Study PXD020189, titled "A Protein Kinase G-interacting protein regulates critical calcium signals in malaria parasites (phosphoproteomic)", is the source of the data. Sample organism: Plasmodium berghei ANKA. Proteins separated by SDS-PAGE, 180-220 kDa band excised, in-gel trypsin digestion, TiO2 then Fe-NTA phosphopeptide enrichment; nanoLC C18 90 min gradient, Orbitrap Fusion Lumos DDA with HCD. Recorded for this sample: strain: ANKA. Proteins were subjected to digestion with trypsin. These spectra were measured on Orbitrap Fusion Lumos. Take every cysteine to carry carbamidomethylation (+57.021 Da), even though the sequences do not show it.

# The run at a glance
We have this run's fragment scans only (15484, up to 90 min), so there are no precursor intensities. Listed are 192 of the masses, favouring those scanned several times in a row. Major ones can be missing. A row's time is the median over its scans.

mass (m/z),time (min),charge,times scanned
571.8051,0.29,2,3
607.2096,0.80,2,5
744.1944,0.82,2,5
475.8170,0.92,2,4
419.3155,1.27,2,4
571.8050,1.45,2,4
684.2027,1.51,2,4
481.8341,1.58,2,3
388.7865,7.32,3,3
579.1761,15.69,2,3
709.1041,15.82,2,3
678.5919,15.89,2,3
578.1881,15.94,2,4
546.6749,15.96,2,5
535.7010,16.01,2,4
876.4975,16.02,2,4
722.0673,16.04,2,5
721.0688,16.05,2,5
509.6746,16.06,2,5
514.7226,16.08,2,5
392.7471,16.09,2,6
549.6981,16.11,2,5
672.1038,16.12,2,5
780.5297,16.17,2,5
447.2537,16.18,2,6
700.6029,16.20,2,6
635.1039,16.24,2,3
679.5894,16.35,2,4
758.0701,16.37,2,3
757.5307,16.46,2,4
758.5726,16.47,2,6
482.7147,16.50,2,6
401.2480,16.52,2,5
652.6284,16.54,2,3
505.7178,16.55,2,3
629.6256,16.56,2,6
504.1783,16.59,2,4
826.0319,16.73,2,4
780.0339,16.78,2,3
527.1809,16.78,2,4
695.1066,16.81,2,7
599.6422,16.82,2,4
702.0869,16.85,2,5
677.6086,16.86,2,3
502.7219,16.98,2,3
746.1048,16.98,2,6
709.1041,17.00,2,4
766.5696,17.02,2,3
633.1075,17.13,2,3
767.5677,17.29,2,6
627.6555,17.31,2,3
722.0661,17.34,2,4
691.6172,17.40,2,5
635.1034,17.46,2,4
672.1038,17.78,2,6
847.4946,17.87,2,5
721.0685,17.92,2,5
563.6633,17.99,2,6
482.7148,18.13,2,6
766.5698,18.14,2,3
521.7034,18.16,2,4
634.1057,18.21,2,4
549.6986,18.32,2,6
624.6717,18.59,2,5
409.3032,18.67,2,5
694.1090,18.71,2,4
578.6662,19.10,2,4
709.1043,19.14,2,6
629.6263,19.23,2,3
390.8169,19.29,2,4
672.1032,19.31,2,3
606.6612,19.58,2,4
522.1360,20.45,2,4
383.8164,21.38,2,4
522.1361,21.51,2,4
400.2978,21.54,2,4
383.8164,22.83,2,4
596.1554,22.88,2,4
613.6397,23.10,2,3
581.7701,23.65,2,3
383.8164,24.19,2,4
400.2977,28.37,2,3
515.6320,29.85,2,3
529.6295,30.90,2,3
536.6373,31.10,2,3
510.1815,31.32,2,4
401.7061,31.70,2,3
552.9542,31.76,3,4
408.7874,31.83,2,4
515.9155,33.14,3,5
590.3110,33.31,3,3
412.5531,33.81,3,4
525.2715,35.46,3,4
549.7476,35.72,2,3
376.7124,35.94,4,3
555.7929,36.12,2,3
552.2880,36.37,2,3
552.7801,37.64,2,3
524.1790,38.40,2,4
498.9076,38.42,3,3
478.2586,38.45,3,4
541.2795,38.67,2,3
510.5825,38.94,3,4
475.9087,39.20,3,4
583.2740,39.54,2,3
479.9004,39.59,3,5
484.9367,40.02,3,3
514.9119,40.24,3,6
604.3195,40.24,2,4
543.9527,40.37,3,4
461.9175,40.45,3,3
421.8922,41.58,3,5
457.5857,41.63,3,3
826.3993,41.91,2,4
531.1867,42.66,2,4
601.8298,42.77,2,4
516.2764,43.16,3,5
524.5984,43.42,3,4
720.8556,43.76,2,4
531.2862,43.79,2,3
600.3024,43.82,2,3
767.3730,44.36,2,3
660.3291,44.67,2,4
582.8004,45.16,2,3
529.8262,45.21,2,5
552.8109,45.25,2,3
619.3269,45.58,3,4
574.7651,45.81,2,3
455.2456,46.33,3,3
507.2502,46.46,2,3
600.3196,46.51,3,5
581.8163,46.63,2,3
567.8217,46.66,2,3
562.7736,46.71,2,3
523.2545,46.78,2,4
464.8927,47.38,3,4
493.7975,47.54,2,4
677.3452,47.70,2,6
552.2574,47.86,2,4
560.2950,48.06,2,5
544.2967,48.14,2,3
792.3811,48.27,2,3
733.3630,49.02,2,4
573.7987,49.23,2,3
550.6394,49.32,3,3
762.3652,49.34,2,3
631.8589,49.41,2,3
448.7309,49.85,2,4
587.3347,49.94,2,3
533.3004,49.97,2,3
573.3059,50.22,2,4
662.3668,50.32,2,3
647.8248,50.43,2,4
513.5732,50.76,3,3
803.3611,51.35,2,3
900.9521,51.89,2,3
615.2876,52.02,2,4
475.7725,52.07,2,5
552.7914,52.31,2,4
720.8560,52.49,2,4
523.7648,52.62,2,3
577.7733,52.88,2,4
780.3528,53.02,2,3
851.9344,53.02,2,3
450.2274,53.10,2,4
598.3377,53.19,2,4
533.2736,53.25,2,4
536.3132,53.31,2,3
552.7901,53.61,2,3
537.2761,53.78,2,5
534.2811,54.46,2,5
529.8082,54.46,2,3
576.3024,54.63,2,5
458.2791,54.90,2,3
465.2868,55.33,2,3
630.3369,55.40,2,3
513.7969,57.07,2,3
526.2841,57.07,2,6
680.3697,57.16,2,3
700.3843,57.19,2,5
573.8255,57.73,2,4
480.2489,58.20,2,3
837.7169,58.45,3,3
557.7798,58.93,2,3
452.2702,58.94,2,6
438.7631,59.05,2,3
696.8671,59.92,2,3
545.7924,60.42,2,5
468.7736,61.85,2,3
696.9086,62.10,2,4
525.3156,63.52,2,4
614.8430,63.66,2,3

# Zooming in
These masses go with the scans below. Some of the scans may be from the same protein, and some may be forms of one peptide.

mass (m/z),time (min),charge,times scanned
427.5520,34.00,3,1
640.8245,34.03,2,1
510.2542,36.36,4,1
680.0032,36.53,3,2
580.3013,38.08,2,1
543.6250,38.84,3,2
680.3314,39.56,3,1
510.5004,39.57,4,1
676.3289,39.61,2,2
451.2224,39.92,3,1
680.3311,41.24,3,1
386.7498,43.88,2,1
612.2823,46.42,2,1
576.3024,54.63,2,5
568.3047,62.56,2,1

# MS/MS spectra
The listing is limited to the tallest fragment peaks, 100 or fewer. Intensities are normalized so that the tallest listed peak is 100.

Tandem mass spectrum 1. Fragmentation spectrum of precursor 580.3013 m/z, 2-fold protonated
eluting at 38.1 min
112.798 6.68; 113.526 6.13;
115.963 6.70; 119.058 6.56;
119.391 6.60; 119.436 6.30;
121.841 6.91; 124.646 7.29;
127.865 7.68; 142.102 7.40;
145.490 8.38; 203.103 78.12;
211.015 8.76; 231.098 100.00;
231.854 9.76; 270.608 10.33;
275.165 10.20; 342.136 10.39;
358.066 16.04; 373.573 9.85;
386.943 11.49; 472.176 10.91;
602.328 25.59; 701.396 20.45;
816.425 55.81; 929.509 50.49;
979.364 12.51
Peak annotations: 602.328 = y5, 701.396 = y6 +V, 816.425 = y7 +D, 929.509 = y8 +I, 231.098 = b2 +TE, 203.103 = a2
Proposed peptide: TEIDVNNNIK (probable, 90%)
Source protein: FACT complex subunit (PBANKA_1232200, A0A509ANT9)

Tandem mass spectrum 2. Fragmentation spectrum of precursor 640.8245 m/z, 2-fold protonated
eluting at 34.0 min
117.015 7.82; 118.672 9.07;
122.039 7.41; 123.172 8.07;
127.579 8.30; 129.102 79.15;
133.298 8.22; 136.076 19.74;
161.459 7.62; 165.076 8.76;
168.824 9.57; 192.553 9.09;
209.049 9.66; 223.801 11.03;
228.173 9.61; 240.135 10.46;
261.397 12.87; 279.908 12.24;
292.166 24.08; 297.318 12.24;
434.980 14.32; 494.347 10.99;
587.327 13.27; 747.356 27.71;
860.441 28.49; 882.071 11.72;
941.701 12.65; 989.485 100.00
Peak annotations: 587.327 = y5, 747.356 = y6 +C, 860.441 = y7 +L, 989.485 = y8 +E, 292.166 = b2 +YK, 136.076 = Imm-Y
Proposed peptide: YKELCANINR (probable, 90%)
Source protein: FACT complex subunit (PBANKA_1232200, A0A509ANT9)

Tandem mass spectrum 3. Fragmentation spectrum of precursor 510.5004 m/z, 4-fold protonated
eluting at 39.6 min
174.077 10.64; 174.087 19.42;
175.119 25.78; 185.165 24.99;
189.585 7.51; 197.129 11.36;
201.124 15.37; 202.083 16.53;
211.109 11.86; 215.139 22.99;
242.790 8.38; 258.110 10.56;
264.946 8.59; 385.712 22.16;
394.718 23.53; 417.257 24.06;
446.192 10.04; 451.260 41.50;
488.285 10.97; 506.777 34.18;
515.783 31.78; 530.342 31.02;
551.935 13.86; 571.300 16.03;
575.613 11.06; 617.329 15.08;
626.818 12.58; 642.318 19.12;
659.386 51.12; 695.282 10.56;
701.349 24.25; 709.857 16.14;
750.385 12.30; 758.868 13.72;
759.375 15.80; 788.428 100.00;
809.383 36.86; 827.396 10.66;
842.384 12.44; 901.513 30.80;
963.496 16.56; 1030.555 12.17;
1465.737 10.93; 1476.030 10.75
Peak annotations: 175.119 = y1 +R, 417.257 = y3 +NK, 530.342 = y4 +L, 659.386 = y5 +E, 788.428 = y6 +E, 394.718 = y6^2, 901.513 = y7 +I, 451.260 = y7^2, 1030.555 = y8 +E, 515.783 = y8^2, 701.349 = y11^2 +NEQ, 758.868 = y12^2 +N[Deamidated], 827.396 = y13^2 +H, 551.935 = y13^3, 575.613 = y14^3 +A, 642.318 = y16^3 +SL, 202.083 = b2 +NS, 385.712 = y6-H2O^2, 506.777 = y8-H2O^2, 571.300 = y9-NH3^2, 174.087 = a2, 201.124 = internal SL, 258.110 = internal EQ, 759.375 = y12^2 isotope
Proposed peptide: NSLAHN[Deamidated]NEQEIEELNKR (favoured, 80%); alternatively NSLAHNN[Deamidated]EQEIEELNKR (outside chance, 15%)
Positional isomers that this scan does not fully resolve.
Source protein: FACT complex subunit (PBANKA_1232200, A0A509ANT9)

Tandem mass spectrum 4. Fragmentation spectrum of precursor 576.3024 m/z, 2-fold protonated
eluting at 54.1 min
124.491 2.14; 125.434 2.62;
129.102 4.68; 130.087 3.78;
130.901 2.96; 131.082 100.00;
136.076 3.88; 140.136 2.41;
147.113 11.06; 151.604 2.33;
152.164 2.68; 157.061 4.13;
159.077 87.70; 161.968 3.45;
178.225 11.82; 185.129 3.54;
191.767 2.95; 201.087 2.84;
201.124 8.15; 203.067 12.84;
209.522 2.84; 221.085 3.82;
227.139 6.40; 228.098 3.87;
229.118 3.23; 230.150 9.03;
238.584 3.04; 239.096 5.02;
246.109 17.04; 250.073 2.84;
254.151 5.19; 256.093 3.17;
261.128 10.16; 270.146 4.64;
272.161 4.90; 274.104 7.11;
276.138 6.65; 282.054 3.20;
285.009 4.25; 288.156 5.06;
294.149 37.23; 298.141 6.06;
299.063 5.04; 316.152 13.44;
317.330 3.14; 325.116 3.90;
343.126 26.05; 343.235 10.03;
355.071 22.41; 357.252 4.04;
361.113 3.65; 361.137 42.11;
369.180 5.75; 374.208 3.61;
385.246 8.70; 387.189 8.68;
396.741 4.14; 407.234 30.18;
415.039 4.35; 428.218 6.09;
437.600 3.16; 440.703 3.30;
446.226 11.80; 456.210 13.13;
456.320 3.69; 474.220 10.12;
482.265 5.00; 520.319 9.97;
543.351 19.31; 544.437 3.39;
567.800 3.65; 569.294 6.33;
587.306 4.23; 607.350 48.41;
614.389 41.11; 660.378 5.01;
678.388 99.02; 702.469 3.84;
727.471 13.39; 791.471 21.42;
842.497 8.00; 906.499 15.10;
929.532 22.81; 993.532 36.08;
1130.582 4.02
Peak annotations: 147.113 = y1 +K, 294.149 = y2 +M[Oxidation], 407.234 = y3 +I, 520.319 = y4 +I, 607.350 = y5 +S, 678.388 = y6 +A, 791.471 = y7 +I, 906.499 = y8 +D, 993.532 = y9 +S, 159.077 = b2 +SA, 246.109 = b3 +S, 361.137 = b4 +D, 474.220 = b5 +I, 129.102 = y1-H2O, 130.087 = y1-NH3, 230.150 = y2-CH4SO, 276.138 = y2-H2O, 343.235 = y3-CH4SO, 456.320 = y4-CH4SO, 543.351 = y5-CH4SO, 614.389 = y6-CH4SO, 660.378 = y6-H2O, 727.471 = y7-CH4SO, 842.497 = y8-CH4SO, 929.532 = y9-CH4SO, 228.098 = b3-H2O, 343.126 = b4-H2O, 456.210 = b5-H2O, 131.082 = a2, 446.226 = a5, 185.129 = internal IA, 201.124 = internal SI, 203.067 = internal SD, 229.118 = internal DI, 254.151 = internal IAS-H2O, 256.093 = internal ASD-H2O, 261.128 = internal IM[Oxidation], 272.161 = internal IAS, 274.104 = internal ASD, 298.141 = internal SDI-H2O, 316.152 = internal SDI, 385.246 = internal IASI, 387.189 = internal ASDI
Proposed peptide: SASDIASIIM[Oxidation]K (secure, 99%)
Source protein: FACT complex subunit (PBANKA_1232200, A0A509ANT9)

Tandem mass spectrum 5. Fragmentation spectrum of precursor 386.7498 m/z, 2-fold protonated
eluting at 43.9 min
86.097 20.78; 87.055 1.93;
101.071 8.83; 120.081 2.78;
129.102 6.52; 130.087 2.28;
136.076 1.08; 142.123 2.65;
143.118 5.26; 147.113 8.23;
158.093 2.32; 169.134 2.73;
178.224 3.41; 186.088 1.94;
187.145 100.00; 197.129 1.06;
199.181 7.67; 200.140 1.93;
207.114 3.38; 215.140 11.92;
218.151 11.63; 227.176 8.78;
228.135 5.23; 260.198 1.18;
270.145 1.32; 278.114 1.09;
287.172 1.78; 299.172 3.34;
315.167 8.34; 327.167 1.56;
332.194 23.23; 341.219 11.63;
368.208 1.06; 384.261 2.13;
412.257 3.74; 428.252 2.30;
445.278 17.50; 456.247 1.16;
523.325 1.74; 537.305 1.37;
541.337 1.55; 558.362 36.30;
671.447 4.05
Peak annotations: 147.113 = y1 +K, 218.151 = y2 +A, 332.194 = y3 +N, 445.278 = y4 +L, 558.362 = y5 +L, 671.447 = y6 +L, 215.140 = b2 +TL, 129.102 = y1-H2O, 130.087 = y1-NH3, 200.140 = y2-H2O, 315.167 = y3-NH3, 428.252 = y4-NH3, 541.337 = y5-NH3, 197.129 = b2-H2O, 187.145 = a2, 158.093 = internal NA-CO, 186.088 = internal NA, 199.181 = internal LL-CO, 227.176 = internal LL, 228.135 = internal LN, 299.172 = internal LNA, 341.219 = internal LLN, 412.257 = internal LLNA, 86.097 = Imm-L/I, 87.055 = Imm-N
Proposed peptide: TLLLNAK (secure, 98%)
Source protein: FACT complex subunit (PBANKA_1232200, A0A509ANT9)

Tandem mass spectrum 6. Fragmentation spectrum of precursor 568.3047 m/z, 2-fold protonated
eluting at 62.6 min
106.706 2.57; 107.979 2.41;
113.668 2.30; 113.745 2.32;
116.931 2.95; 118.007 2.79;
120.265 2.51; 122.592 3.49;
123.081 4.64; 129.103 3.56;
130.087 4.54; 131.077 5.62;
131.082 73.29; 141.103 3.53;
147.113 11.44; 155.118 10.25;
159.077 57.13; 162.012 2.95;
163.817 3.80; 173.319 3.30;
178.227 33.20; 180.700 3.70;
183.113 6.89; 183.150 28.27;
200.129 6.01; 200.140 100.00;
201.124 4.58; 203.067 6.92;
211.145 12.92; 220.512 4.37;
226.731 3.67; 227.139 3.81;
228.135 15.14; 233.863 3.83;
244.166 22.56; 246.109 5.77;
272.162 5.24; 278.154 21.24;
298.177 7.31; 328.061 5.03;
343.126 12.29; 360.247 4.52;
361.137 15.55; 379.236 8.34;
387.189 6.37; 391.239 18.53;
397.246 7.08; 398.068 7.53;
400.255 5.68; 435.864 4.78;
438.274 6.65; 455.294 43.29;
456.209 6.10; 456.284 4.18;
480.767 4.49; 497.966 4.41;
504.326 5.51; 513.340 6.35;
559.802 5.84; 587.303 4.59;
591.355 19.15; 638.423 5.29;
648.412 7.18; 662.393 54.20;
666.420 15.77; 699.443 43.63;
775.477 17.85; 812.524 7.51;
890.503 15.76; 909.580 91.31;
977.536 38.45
Relative to scan 4, the neutral mass is about 16.00 Da lighter. Shared peaks include that scan's b2, b3, b4 and y1. Moved by the same mass: that scan's y2 to 278.154, y3 to 391.239, y4 to 504.326, y5 to 591.355, y6 to 662.393.
Peak annotations: 147.113 = y1 +K, 278.154 = y2 +M, 391.239 = y3 +I, 504.326 = y4 +I, 591.355 = y5 +S, 662.393 = y6 +A, 775.477 = y7 +I, 890.503 = y8 +D, 977.536 = y9 +S, 159.077 = b2 +SA, 246.109 = b3 +S, 361.137 = b4 +D, 129.103 = y1-H2O, 130.087 = y1-NH3, 379.236 = y7-H2O^2, 343.126 = b4-H2O, 456.209 = b5-H2O, 131.082 = a2, 272.162 = internal IAS, 387.189 = internal ASDI
Proposed peptide: SASDIASIIMK (secure, 99%)
Source protein: FACT complex subunit (PBANKA_1232200, A0A509ANT9)
Probable co-eluting peptide: NIPISVIGVPK (2+, m/z 568.86): 228.135 = b2, 244.166 = y2, 400.255 = y4, 438.274 = b4, 513.340 = y5, 699.443 = y7, 812.524 = y8, 909.580 = y9

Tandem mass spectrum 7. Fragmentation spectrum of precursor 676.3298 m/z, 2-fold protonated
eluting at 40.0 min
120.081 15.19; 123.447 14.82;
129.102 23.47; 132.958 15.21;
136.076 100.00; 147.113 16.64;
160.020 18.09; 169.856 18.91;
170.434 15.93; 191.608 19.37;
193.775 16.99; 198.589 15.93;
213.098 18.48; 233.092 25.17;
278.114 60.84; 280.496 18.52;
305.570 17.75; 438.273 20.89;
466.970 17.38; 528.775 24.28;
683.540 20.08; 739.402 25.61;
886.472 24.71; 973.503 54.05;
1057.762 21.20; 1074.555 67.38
Peak annotations: 147.113 = y1 +K, 438.273 = y3 +YK, 739.402 = y6 +SDV, 886.472 = y7 +F, 973.503 = y8 +S, 1074.555 = y9 +T, 278.114 = b2 +YN, 129.102 = y1-H2O, 528.775 = y9-H2O^2, 120.081 = Imm-F, 136.076 = Imm-Y
Proposed peptide: YNTSFSDVYKK (secure, 99%)
Source protein: FACT complex subunit (PBANKA_1232200, A0A509ANT9)

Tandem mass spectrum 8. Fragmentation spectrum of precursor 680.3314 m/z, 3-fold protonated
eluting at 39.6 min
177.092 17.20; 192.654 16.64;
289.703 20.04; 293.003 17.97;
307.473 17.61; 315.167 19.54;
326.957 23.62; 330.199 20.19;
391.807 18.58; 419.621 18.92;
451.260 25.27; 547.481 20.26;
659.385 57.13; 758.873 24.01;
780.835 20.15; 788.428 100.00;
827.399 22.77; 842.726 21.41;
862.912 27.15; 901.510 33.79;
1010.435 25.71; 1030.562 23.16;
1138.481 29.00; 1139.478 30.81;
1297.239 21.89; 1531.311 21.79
Peak annotations: 659.385 = y5, 330.199 = y5^2, 788.428 = y6 +E, 901.510 = y7 +I, 451.260 = y7^2, 1030.562 = y8 +E, 758.873 = y12^2, 827.399 = y13^2 +H, 862.912 = y14^2 +A, 315.167 = b3 +NSL, 1138.481 = b10, 1139.478 = b10 isotope
Proposed peptide: NSLAHN[Deamidated]NEQEIEELNKR (uncertain, 40%); alternatively NSLAHNN[Deamidated]EQEIEELNKR (uncertain, 40%); alternatively NSLAHNNEQ[Deamidated]EIEELNKR (outside chance, 5%)
Positional isomers that this scan does not fully resolve.
Source protein: FACT complex subunit (PBANKA_1232200, A0A509ANT9)

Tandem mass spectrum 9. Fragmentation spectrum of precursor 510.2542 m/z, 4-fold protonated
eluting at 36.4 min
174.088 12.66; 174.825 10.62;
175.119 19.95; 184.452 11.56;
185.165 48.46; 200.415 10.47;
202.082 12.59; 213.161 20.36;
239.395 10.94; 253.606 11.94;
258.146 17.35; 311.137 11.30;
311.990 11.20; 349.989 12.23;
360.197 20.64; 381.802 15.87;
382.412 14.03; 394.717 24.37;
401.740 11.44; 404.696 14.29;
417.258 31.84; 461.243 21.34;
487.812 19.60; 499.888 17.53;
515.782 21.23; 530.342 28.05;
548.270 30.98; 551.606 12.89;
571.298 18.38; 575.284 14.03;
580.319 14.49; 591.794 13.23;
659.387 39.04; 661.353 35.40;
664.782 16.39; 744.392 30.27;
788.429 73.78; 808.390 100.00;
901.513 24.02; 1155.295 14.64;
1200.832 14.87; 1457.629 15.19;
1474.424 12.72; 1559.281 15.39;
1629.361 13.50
Peak annotations: 175.119 = y1 +R, 417.258 = y3 +NK, 530.342 = y4 +L, 659.387 = y5 +E, 788.429 = y6 +E, 394.717 = y6^2, 901.513 = y7 +I, 515.782 = y8^2 +E, 551.606 = y13^3, 575.284 = y14^3 +A, 202.082 = b2 +NS, 571.298 = y9-NH3^2, 174.088 = a2
Proposed peptide: NSLAHNNEQEIEELNKR (secure, 99%)
Source protein: FACT complex subunit (PBANKA_1232200, A0A509ANT9)

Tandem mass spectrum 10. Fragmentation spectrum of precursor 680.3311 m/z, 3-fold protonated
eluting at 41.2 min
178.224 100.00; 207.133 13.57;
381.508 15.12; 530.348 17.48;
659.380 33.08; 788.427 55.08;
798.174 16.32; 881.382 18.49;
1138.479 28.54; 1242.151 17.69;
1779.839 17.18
Peak annotations: 530.348 = y4, 659.380 = y5 +E, 788.427 = y6 +E, 881.382 = b8, 1138.479 = b10 +QE
Proposed peptide: N[Deamidated]SLAHNNEQEIEELNKR (uncertain, 50%); alternatively NSLAHN[Deamidated]NEQEIEELNKR (outside chance, 15%); alternatively NSLAHNN[Deamidated]EQEIEELNKR (outside chance, 15%)
Source protein: FACT complex subunit (PBANKA_1232200, A0A509ANT9), if the peptide is right

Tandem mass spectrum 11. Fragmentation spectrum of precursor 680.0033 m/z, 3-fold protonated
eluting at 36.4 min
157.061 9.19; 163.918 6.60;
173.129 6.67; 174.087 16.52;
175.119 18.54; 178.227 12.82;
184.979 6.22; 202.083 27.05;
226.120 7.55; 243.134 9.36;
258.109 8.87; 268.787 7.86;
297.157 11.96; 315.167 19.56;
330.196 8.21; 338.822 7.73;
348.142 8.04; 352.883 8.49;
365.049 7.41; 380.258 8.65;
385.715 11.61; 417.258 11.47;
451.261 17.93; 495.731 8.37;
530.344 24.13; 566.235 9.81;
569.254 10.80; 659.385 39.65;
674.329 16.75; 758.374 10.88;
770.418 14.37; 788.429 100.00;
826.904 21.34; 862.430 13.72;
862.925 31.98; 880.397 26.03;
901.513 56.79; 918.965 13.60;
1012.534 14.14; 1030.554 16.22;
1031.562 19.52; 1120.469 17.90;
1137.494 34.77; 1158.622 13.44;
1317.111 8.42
The same neutral mass as scan 9, at another charge and at about the same time. The peaks in common include scan 9's b2, y1, y3, y4, y5, y6 and y7.
Peak annotations: 175.119 = y1 +R, 417.258 = y3 +NK, 530.344 = y4 +L, 659.385 = y5 +E, 330.196 = y5^2, 788.429 = y6 +E, 901.513 = y7 +I, 451.261 = y7^2, 1030.554 = y8 +E, 1158.622 = y9 +Q, 758.374 = y12^2 +NNE, 826.904 = y13^2 +H, 862.430 = y14^2 +A, 918.965 = y15^2 +L, 202.083 = b2 +NS, 315.167 = b3 +L, 880.397 = b8, 1137.494 = b10 +QE, 569.254 = b10^2, 770.418 = y6-H2O, 385.715 = y6-H2O^2, 297.157 = b3-H2O, 1120.469 = b10-NH3, 174.087 = a2, 674.329 = precursor-NH3^3, 243.134 = internal EI, 258.109 = internal EQ, 1031.562 = y8 isotope
Proposed peptide: NSLAHNNEQEIEELNKR (secure, 99%)
Source protein: FACT complex subunit (PBANKA_1232200, A0A509ANT9)

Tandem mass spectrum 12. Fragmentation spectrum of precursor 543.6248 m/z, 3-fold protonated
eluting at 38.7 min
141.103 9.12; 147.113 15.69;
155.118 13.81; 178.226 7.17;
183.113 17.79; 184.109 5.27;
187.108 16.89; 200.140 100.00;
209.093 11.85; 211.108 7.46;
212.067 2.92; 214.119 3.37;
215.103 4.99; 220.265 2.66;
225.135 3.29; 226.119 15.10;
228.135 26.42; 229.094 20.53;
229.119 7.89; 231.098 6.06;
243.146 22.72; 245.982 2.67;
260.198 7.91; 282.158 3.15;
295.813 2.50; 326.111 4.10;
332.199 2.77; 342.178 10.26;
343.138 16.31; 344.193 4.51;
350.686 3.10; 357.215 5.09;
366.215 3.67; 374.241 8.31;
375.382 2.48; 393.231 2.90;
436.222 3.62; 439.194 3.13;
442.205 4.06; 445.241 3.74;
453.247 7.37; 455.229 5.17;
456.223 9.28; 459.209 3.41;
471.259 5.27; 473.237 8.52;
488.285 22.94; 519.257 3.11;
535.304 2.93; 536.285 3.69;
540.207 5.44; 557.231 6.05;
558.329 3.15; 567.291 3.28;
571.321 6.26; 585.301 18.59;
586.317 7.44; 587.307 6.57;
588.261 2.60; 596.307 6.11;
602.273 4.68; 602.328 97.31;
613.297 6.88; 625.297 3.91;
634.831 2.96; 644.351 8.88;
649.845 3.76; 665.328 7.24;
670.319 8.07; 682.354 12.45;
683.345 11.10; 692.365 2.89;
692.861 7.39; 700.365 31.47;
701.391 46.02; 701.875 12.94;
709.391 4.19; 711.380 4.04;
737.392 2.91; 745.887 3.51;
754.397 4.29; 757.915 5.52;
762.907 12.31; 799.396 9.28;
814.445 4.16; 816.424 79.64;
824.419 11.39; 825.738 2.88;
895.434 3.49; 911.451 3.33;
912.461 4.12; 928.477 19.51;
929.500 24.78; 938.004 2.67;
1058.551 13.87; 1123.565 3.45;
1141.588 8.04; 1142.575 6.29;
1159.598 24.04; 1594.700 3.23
Relative to scan 1, the neutral mass is about 469.26 Da heavier. Recurring here: scan 1's y5, y6, y7 and y8. Shifted by that mass: scan 1's b2 to 700.365 (b6 here).
Peak annotations: 147.113 = y1 +K, 260.198 = y2 +I, 374.241 = y3 +N, 488.285 = y4 +N, 602.328 = y5 +N, 701.391 = y6 +V, 816.424 = y7 +D, 929.500 = y8 +I, 1058.551 = y9 +E, 1159.598 = y10 +T, 644.351 = y11^2 +K, 757.915 = y13^2 +LN, 228.135 = b2 +NL, 342.178 = b3 +N, 571.321 = b5 +KT, 700.365 = b6 +E, 350.686 = b6^2, 928.477 = b8 +ID, 1141.588 = b10 +VN, 357.215 = y3-NH3, 471.259 = y4-NH3, 585.301 = y5-NH3, 799.396 = y7-NH3, 1142.575 = y10-NH3, 692.365 = y12-H2O^2, 692.861 = y12-NH3^2, 211.108 = b2-NH3, 453.247 = b4-NH3, 682.354 = b6-H2O, 911.451 = b8-NH3, 200.140 = a2, 187.108 = internal DV-CO, 214.119 = internal VN, 215.103 = internal DV, 229.094 = internal NN, 229.119 = internal ID, 231.098 = internal TE, 243.146 = internal NK, 343.138 = internal NNN, 344.193 = internal NKT, 442.205 = internal VNNN, 456.223 = internal NNNI, 459.209 = internal TEID, 473.237 = internal NKTE
Proposed peptide: NLNKTEIDVNNNIK (secure, 99%)
Source protein: FACT complex subunit (PBANKA_1232200, A0A509ANT9)

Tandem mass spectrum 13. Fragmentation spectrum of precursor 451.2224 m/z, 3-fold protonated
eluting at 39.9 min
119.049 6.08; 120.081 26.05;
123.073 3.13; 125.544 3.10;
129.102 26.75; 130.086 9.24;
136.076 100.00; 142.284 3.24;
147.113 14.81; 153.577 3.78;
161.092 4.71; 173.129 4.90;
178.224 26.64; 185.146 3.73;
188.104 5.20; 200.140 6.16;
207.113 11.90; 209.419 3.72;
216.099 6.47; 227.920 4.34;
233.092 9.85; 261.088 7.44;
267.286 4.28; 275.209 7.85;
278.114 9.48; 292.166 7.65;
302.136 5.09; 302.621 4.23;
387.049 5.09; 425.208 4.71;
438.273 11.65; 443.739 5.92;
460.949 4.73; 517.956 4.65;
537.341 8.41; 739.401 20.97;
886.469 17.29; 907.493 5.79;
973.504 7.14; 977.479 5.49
The same neutral mass as scan 7, in a different charge state and at about the same time. The peaks in common include that scan's b2, y1, y3, y6, y7 and y8.
Peak annotations: 147.113 = y1 +K, 275.209 = y2 +K, 438.273 = y3 +Y, 537.341 = y4 +V, 739.401 = y6 +SD, 886.469 = y7 +F, 443.739 = y7^2, 973.504 = y8 +S, 278.114 = b2 +YN, 129.102 = y1-H2O, 130.086 = y1-NH3, 261.088 = b2-NH3, 188.104 = internal NT-CO, 216.099 = internal NT, 292.166 = internal YK, 302.136 = internal SDV, 120.081 = Imm-F, 136.076 = Imm-Y
Proposed peptide: YNTSFSDVYKK (secure, 99%)
Source protein: FACT complex subunit (PBANKA_1232200, A0A509ANT9)

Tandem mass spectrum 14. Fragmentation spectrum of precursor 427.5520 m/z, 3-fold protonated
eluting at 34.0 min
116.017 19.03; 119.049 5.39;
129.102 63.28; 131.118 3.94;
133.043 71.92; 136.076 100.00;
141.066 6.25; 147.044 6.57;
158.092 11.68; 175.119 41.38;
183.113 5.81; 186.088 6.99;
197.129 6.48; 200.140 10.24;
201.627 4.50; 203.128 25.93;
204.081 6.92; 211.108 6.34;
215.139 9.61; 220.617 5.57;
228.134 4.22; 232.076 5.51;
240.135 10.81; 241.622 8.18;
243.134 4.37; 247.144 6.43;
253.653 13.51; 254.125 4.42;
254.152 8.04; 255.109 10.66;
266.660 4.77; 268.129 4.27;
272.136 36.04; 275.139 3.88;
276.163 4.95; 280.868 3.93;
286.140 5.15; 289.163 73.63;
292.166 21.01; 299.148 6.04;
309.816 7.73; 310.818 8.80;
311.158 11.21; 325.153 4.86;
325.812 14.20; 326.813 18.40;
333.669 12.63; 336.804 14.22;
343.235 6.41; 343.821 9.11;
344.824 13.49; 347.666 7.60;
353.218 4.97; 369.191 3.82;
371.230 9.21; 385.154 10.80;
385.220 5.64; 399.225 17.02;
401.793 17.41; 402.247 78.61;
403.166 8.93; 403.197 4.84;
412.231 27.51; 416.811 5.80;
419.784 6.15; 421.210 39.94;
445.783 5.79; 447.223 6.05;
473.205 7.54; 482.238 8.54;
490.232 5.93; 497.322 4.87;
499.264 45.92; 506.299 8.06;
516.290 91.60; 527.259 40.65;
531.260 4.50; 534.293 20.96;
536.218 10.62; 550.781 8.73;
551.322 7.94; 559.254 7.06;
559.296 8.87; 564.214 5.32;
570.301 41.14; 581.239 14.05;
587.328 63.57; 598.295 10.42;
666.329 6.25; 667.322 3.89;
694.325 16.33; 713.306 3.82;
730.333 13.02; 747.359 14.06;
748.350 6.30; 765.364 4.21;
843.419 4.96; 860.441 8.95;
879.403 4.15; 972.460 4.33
Same neutral mass as scan 2, in a different charge state and at about the same time. The peaks in common include that scan's b2, y5, y6 and y7.
Peak annotations: 175.119 = y1 +R, 289.163 = y2 +N, 402.247 = y3 +I, 201.627 = y3^2, 516.290 = y4 +N, 587.328 = y5 +A, 747.359 = y6 +C, 860.441 = y7 +L, 559.296 = y9^2 +KE, 292.166 = b2 +YK, 421.210 = b3 +E, 211.108 = b3^2, 534.293 = b4 +L, 694.325 = b5 +C, 347.666 = b5^2, 765.364 = b6 +A, 879.403 = b7 +N, 158.092 = y1-NH3, 272.136 = y2-NH3, 385.220 = y3-NH3, 499.264 = y4-NH3, 570.301 = y5-NH3, 730.333 = y6-NH3, 843.419 = y7-NH3, 972.460 = y8-NH3, 550.781 = y9-NH3^2, 275.139 = b2-NH3, 403.197 = b3-H2O, 506.299 = a4, 666.329 = a5, 186.088 = internal AN, 200.140 = internal NI-CO, 204.081 = internal CA-CO, 215.139 = internal EL-CO, 228.134 = internal NI, 232.076 = internal CA, 243.134 = internal EL, 353.218 = internal KEL-H2O, 371.230 = internal KEL, 385.154 = internal ELC-H2O, 403.166 = internal ELC, 531.260 = internal KELC, 133.043 = Imm-C(cam), 136.076 = Imm-Y
Proposed peptide: YKELCANINR (secure, 99%)
Source protein: FACT complex subunit (PBANKA_1232200, A0A509ANT9)

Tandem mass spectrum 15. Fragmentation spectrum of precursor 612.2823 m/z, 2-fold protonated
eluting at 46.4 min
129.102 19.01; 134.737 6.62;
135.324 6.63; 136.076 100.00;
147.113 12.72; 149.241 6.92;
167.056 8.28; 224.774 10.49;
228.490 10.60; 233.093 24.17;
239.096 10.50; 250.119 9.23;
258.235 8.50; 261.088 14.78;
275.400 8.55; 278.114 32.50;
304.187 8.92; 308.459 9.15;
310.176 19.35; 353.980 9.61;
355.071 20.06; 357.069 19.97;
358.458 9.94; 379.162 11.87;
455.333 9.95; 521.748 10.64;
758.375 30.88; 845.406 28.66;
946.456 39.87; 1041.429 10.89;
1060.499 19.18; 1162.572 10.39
Relative to scan 7, the neutral mass is about 128.10 Da lighter. The peaks in common include scan 7's b2 and y1. Shifted by that mass: scan 7's y3 to 310.176 (y2 here), y7 to 758.375 (y6 here), y8 to 845.406 (y7 here), y9 to 946.456 (y8 here).
Peak annotations: 147.113 = y1 +K, 310.176 = y2 +Y, 758.375 = y6, 845.406 = y7 +S, 946.456 = y8 +T, 1060.499 = y9 +N, 278.114 = b2 +YN, 379.162 = b3 +T, 129.102 = y1-H2O, 521.748 = y9-H2O^2, 261.088 = b2-NH3, 250.119 = a2, 136.076 = Imm-Y
Proposed peptide: YNTSFSDVYK (secure, 99%)
Source protein: FACT complex subunit (PBANKA_1232200, A0A509ANT9)

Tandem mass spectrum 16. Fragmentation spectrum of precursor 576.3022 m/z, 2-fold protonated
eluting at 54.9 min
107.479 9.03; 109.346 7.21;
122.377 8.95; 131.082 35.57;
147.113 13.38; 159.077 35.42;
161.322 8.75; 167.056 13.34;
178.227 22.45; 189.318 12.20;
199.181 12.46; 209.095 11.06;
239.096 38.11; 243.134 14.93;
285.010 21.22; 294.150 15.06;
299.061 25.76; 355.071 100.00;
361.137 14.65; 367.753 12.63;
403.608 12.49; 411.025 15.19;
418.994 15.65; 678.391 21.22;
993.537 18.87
The same precursor as scan 4. Shared peaks include that scan's b2, b4, y1, y2, y6 and y9.
Peak annotations: 147.113 = y1 +K, 294.150 = y2 +M[Oxidation], 678.391 = y6, 993.537 = y9 +SDI, 159.077 = b2 +SA, 361.137 = b4 +SD, 131.082 = a2
Proposed peptide: SASDIASIIM[Oxidation]K (secure, 99%)
Source protein: FACT complex subunit (PBANKA_1232200, A0A509ANT9)

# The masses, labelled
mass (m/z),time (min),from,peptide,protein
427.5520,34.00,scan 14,YKELCANINR,FACT complex subunit (A0A509ANT9)
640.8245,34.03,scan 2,YKELCANINR,FACT complex subunit (A0A509ANT9)
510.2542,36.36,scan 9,NSLAHNNEQEIEELNKR,FACT complex subunit (A0A509ANT9)
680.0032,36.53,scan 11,NSLAHNNEQEIEELNKR,FACT complex subunit (A0A509ANT9)
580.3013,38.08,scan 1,TEIDVNNNIK,FACT complex subunit (A0A509ANT9)
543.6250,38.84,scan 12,NLNKTEIDVNNNIK,FACT complex subunit (A0A509ANT9)
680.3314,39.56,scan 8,NSLAHN[Deamidated]NEQEIEELNKR (site uncertain),FACT complex subunit (A0A509ANT9)
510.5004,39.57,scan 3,NSLAHN[Deamidated]NEQEIEELNKR (site uncertain),FACT complex subunit (A0A509ANT9)
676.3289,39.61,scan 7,YNTSFSDVYKK,FACT complex subunit (A0A509ANT9)
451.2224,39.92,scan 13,YNTSFSDVYKK,FACT complex subunit (A0A509ANT9)
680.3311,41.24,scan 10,N[Deamidated]SLAHNNEQEIEELNKR (only a guess),"FACT complex subunit (A0A509ANT9), if the peptide is right"
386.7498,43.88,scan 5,TLLLNAK,FACT complex subunit (A0A509ANT9)
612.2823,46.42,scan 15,YNTSFSDVYK,FACT complex subunit (A0A509ANT9)
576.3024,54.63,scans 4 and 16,SASDIASIIM[Oxidation]K,FACT complex subunit (A0A509ANT9)
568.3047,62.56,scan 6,SASDIASIIMK,FACT complex subunit (A0A509ANT9)

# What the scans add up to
- Scans 1, 2, 3, 4, 5, 6, 7, 8, 9, 11, 12, 13, 14, 15 and 16: 8 peptides of FACT complex subunit (PBANKA_1232200, A0A509ANT9). These scans cover residues 150-163, 179-189, 280-296, 320-330 and 529-545 of its 1096 residues. Scan 10 may belong here too.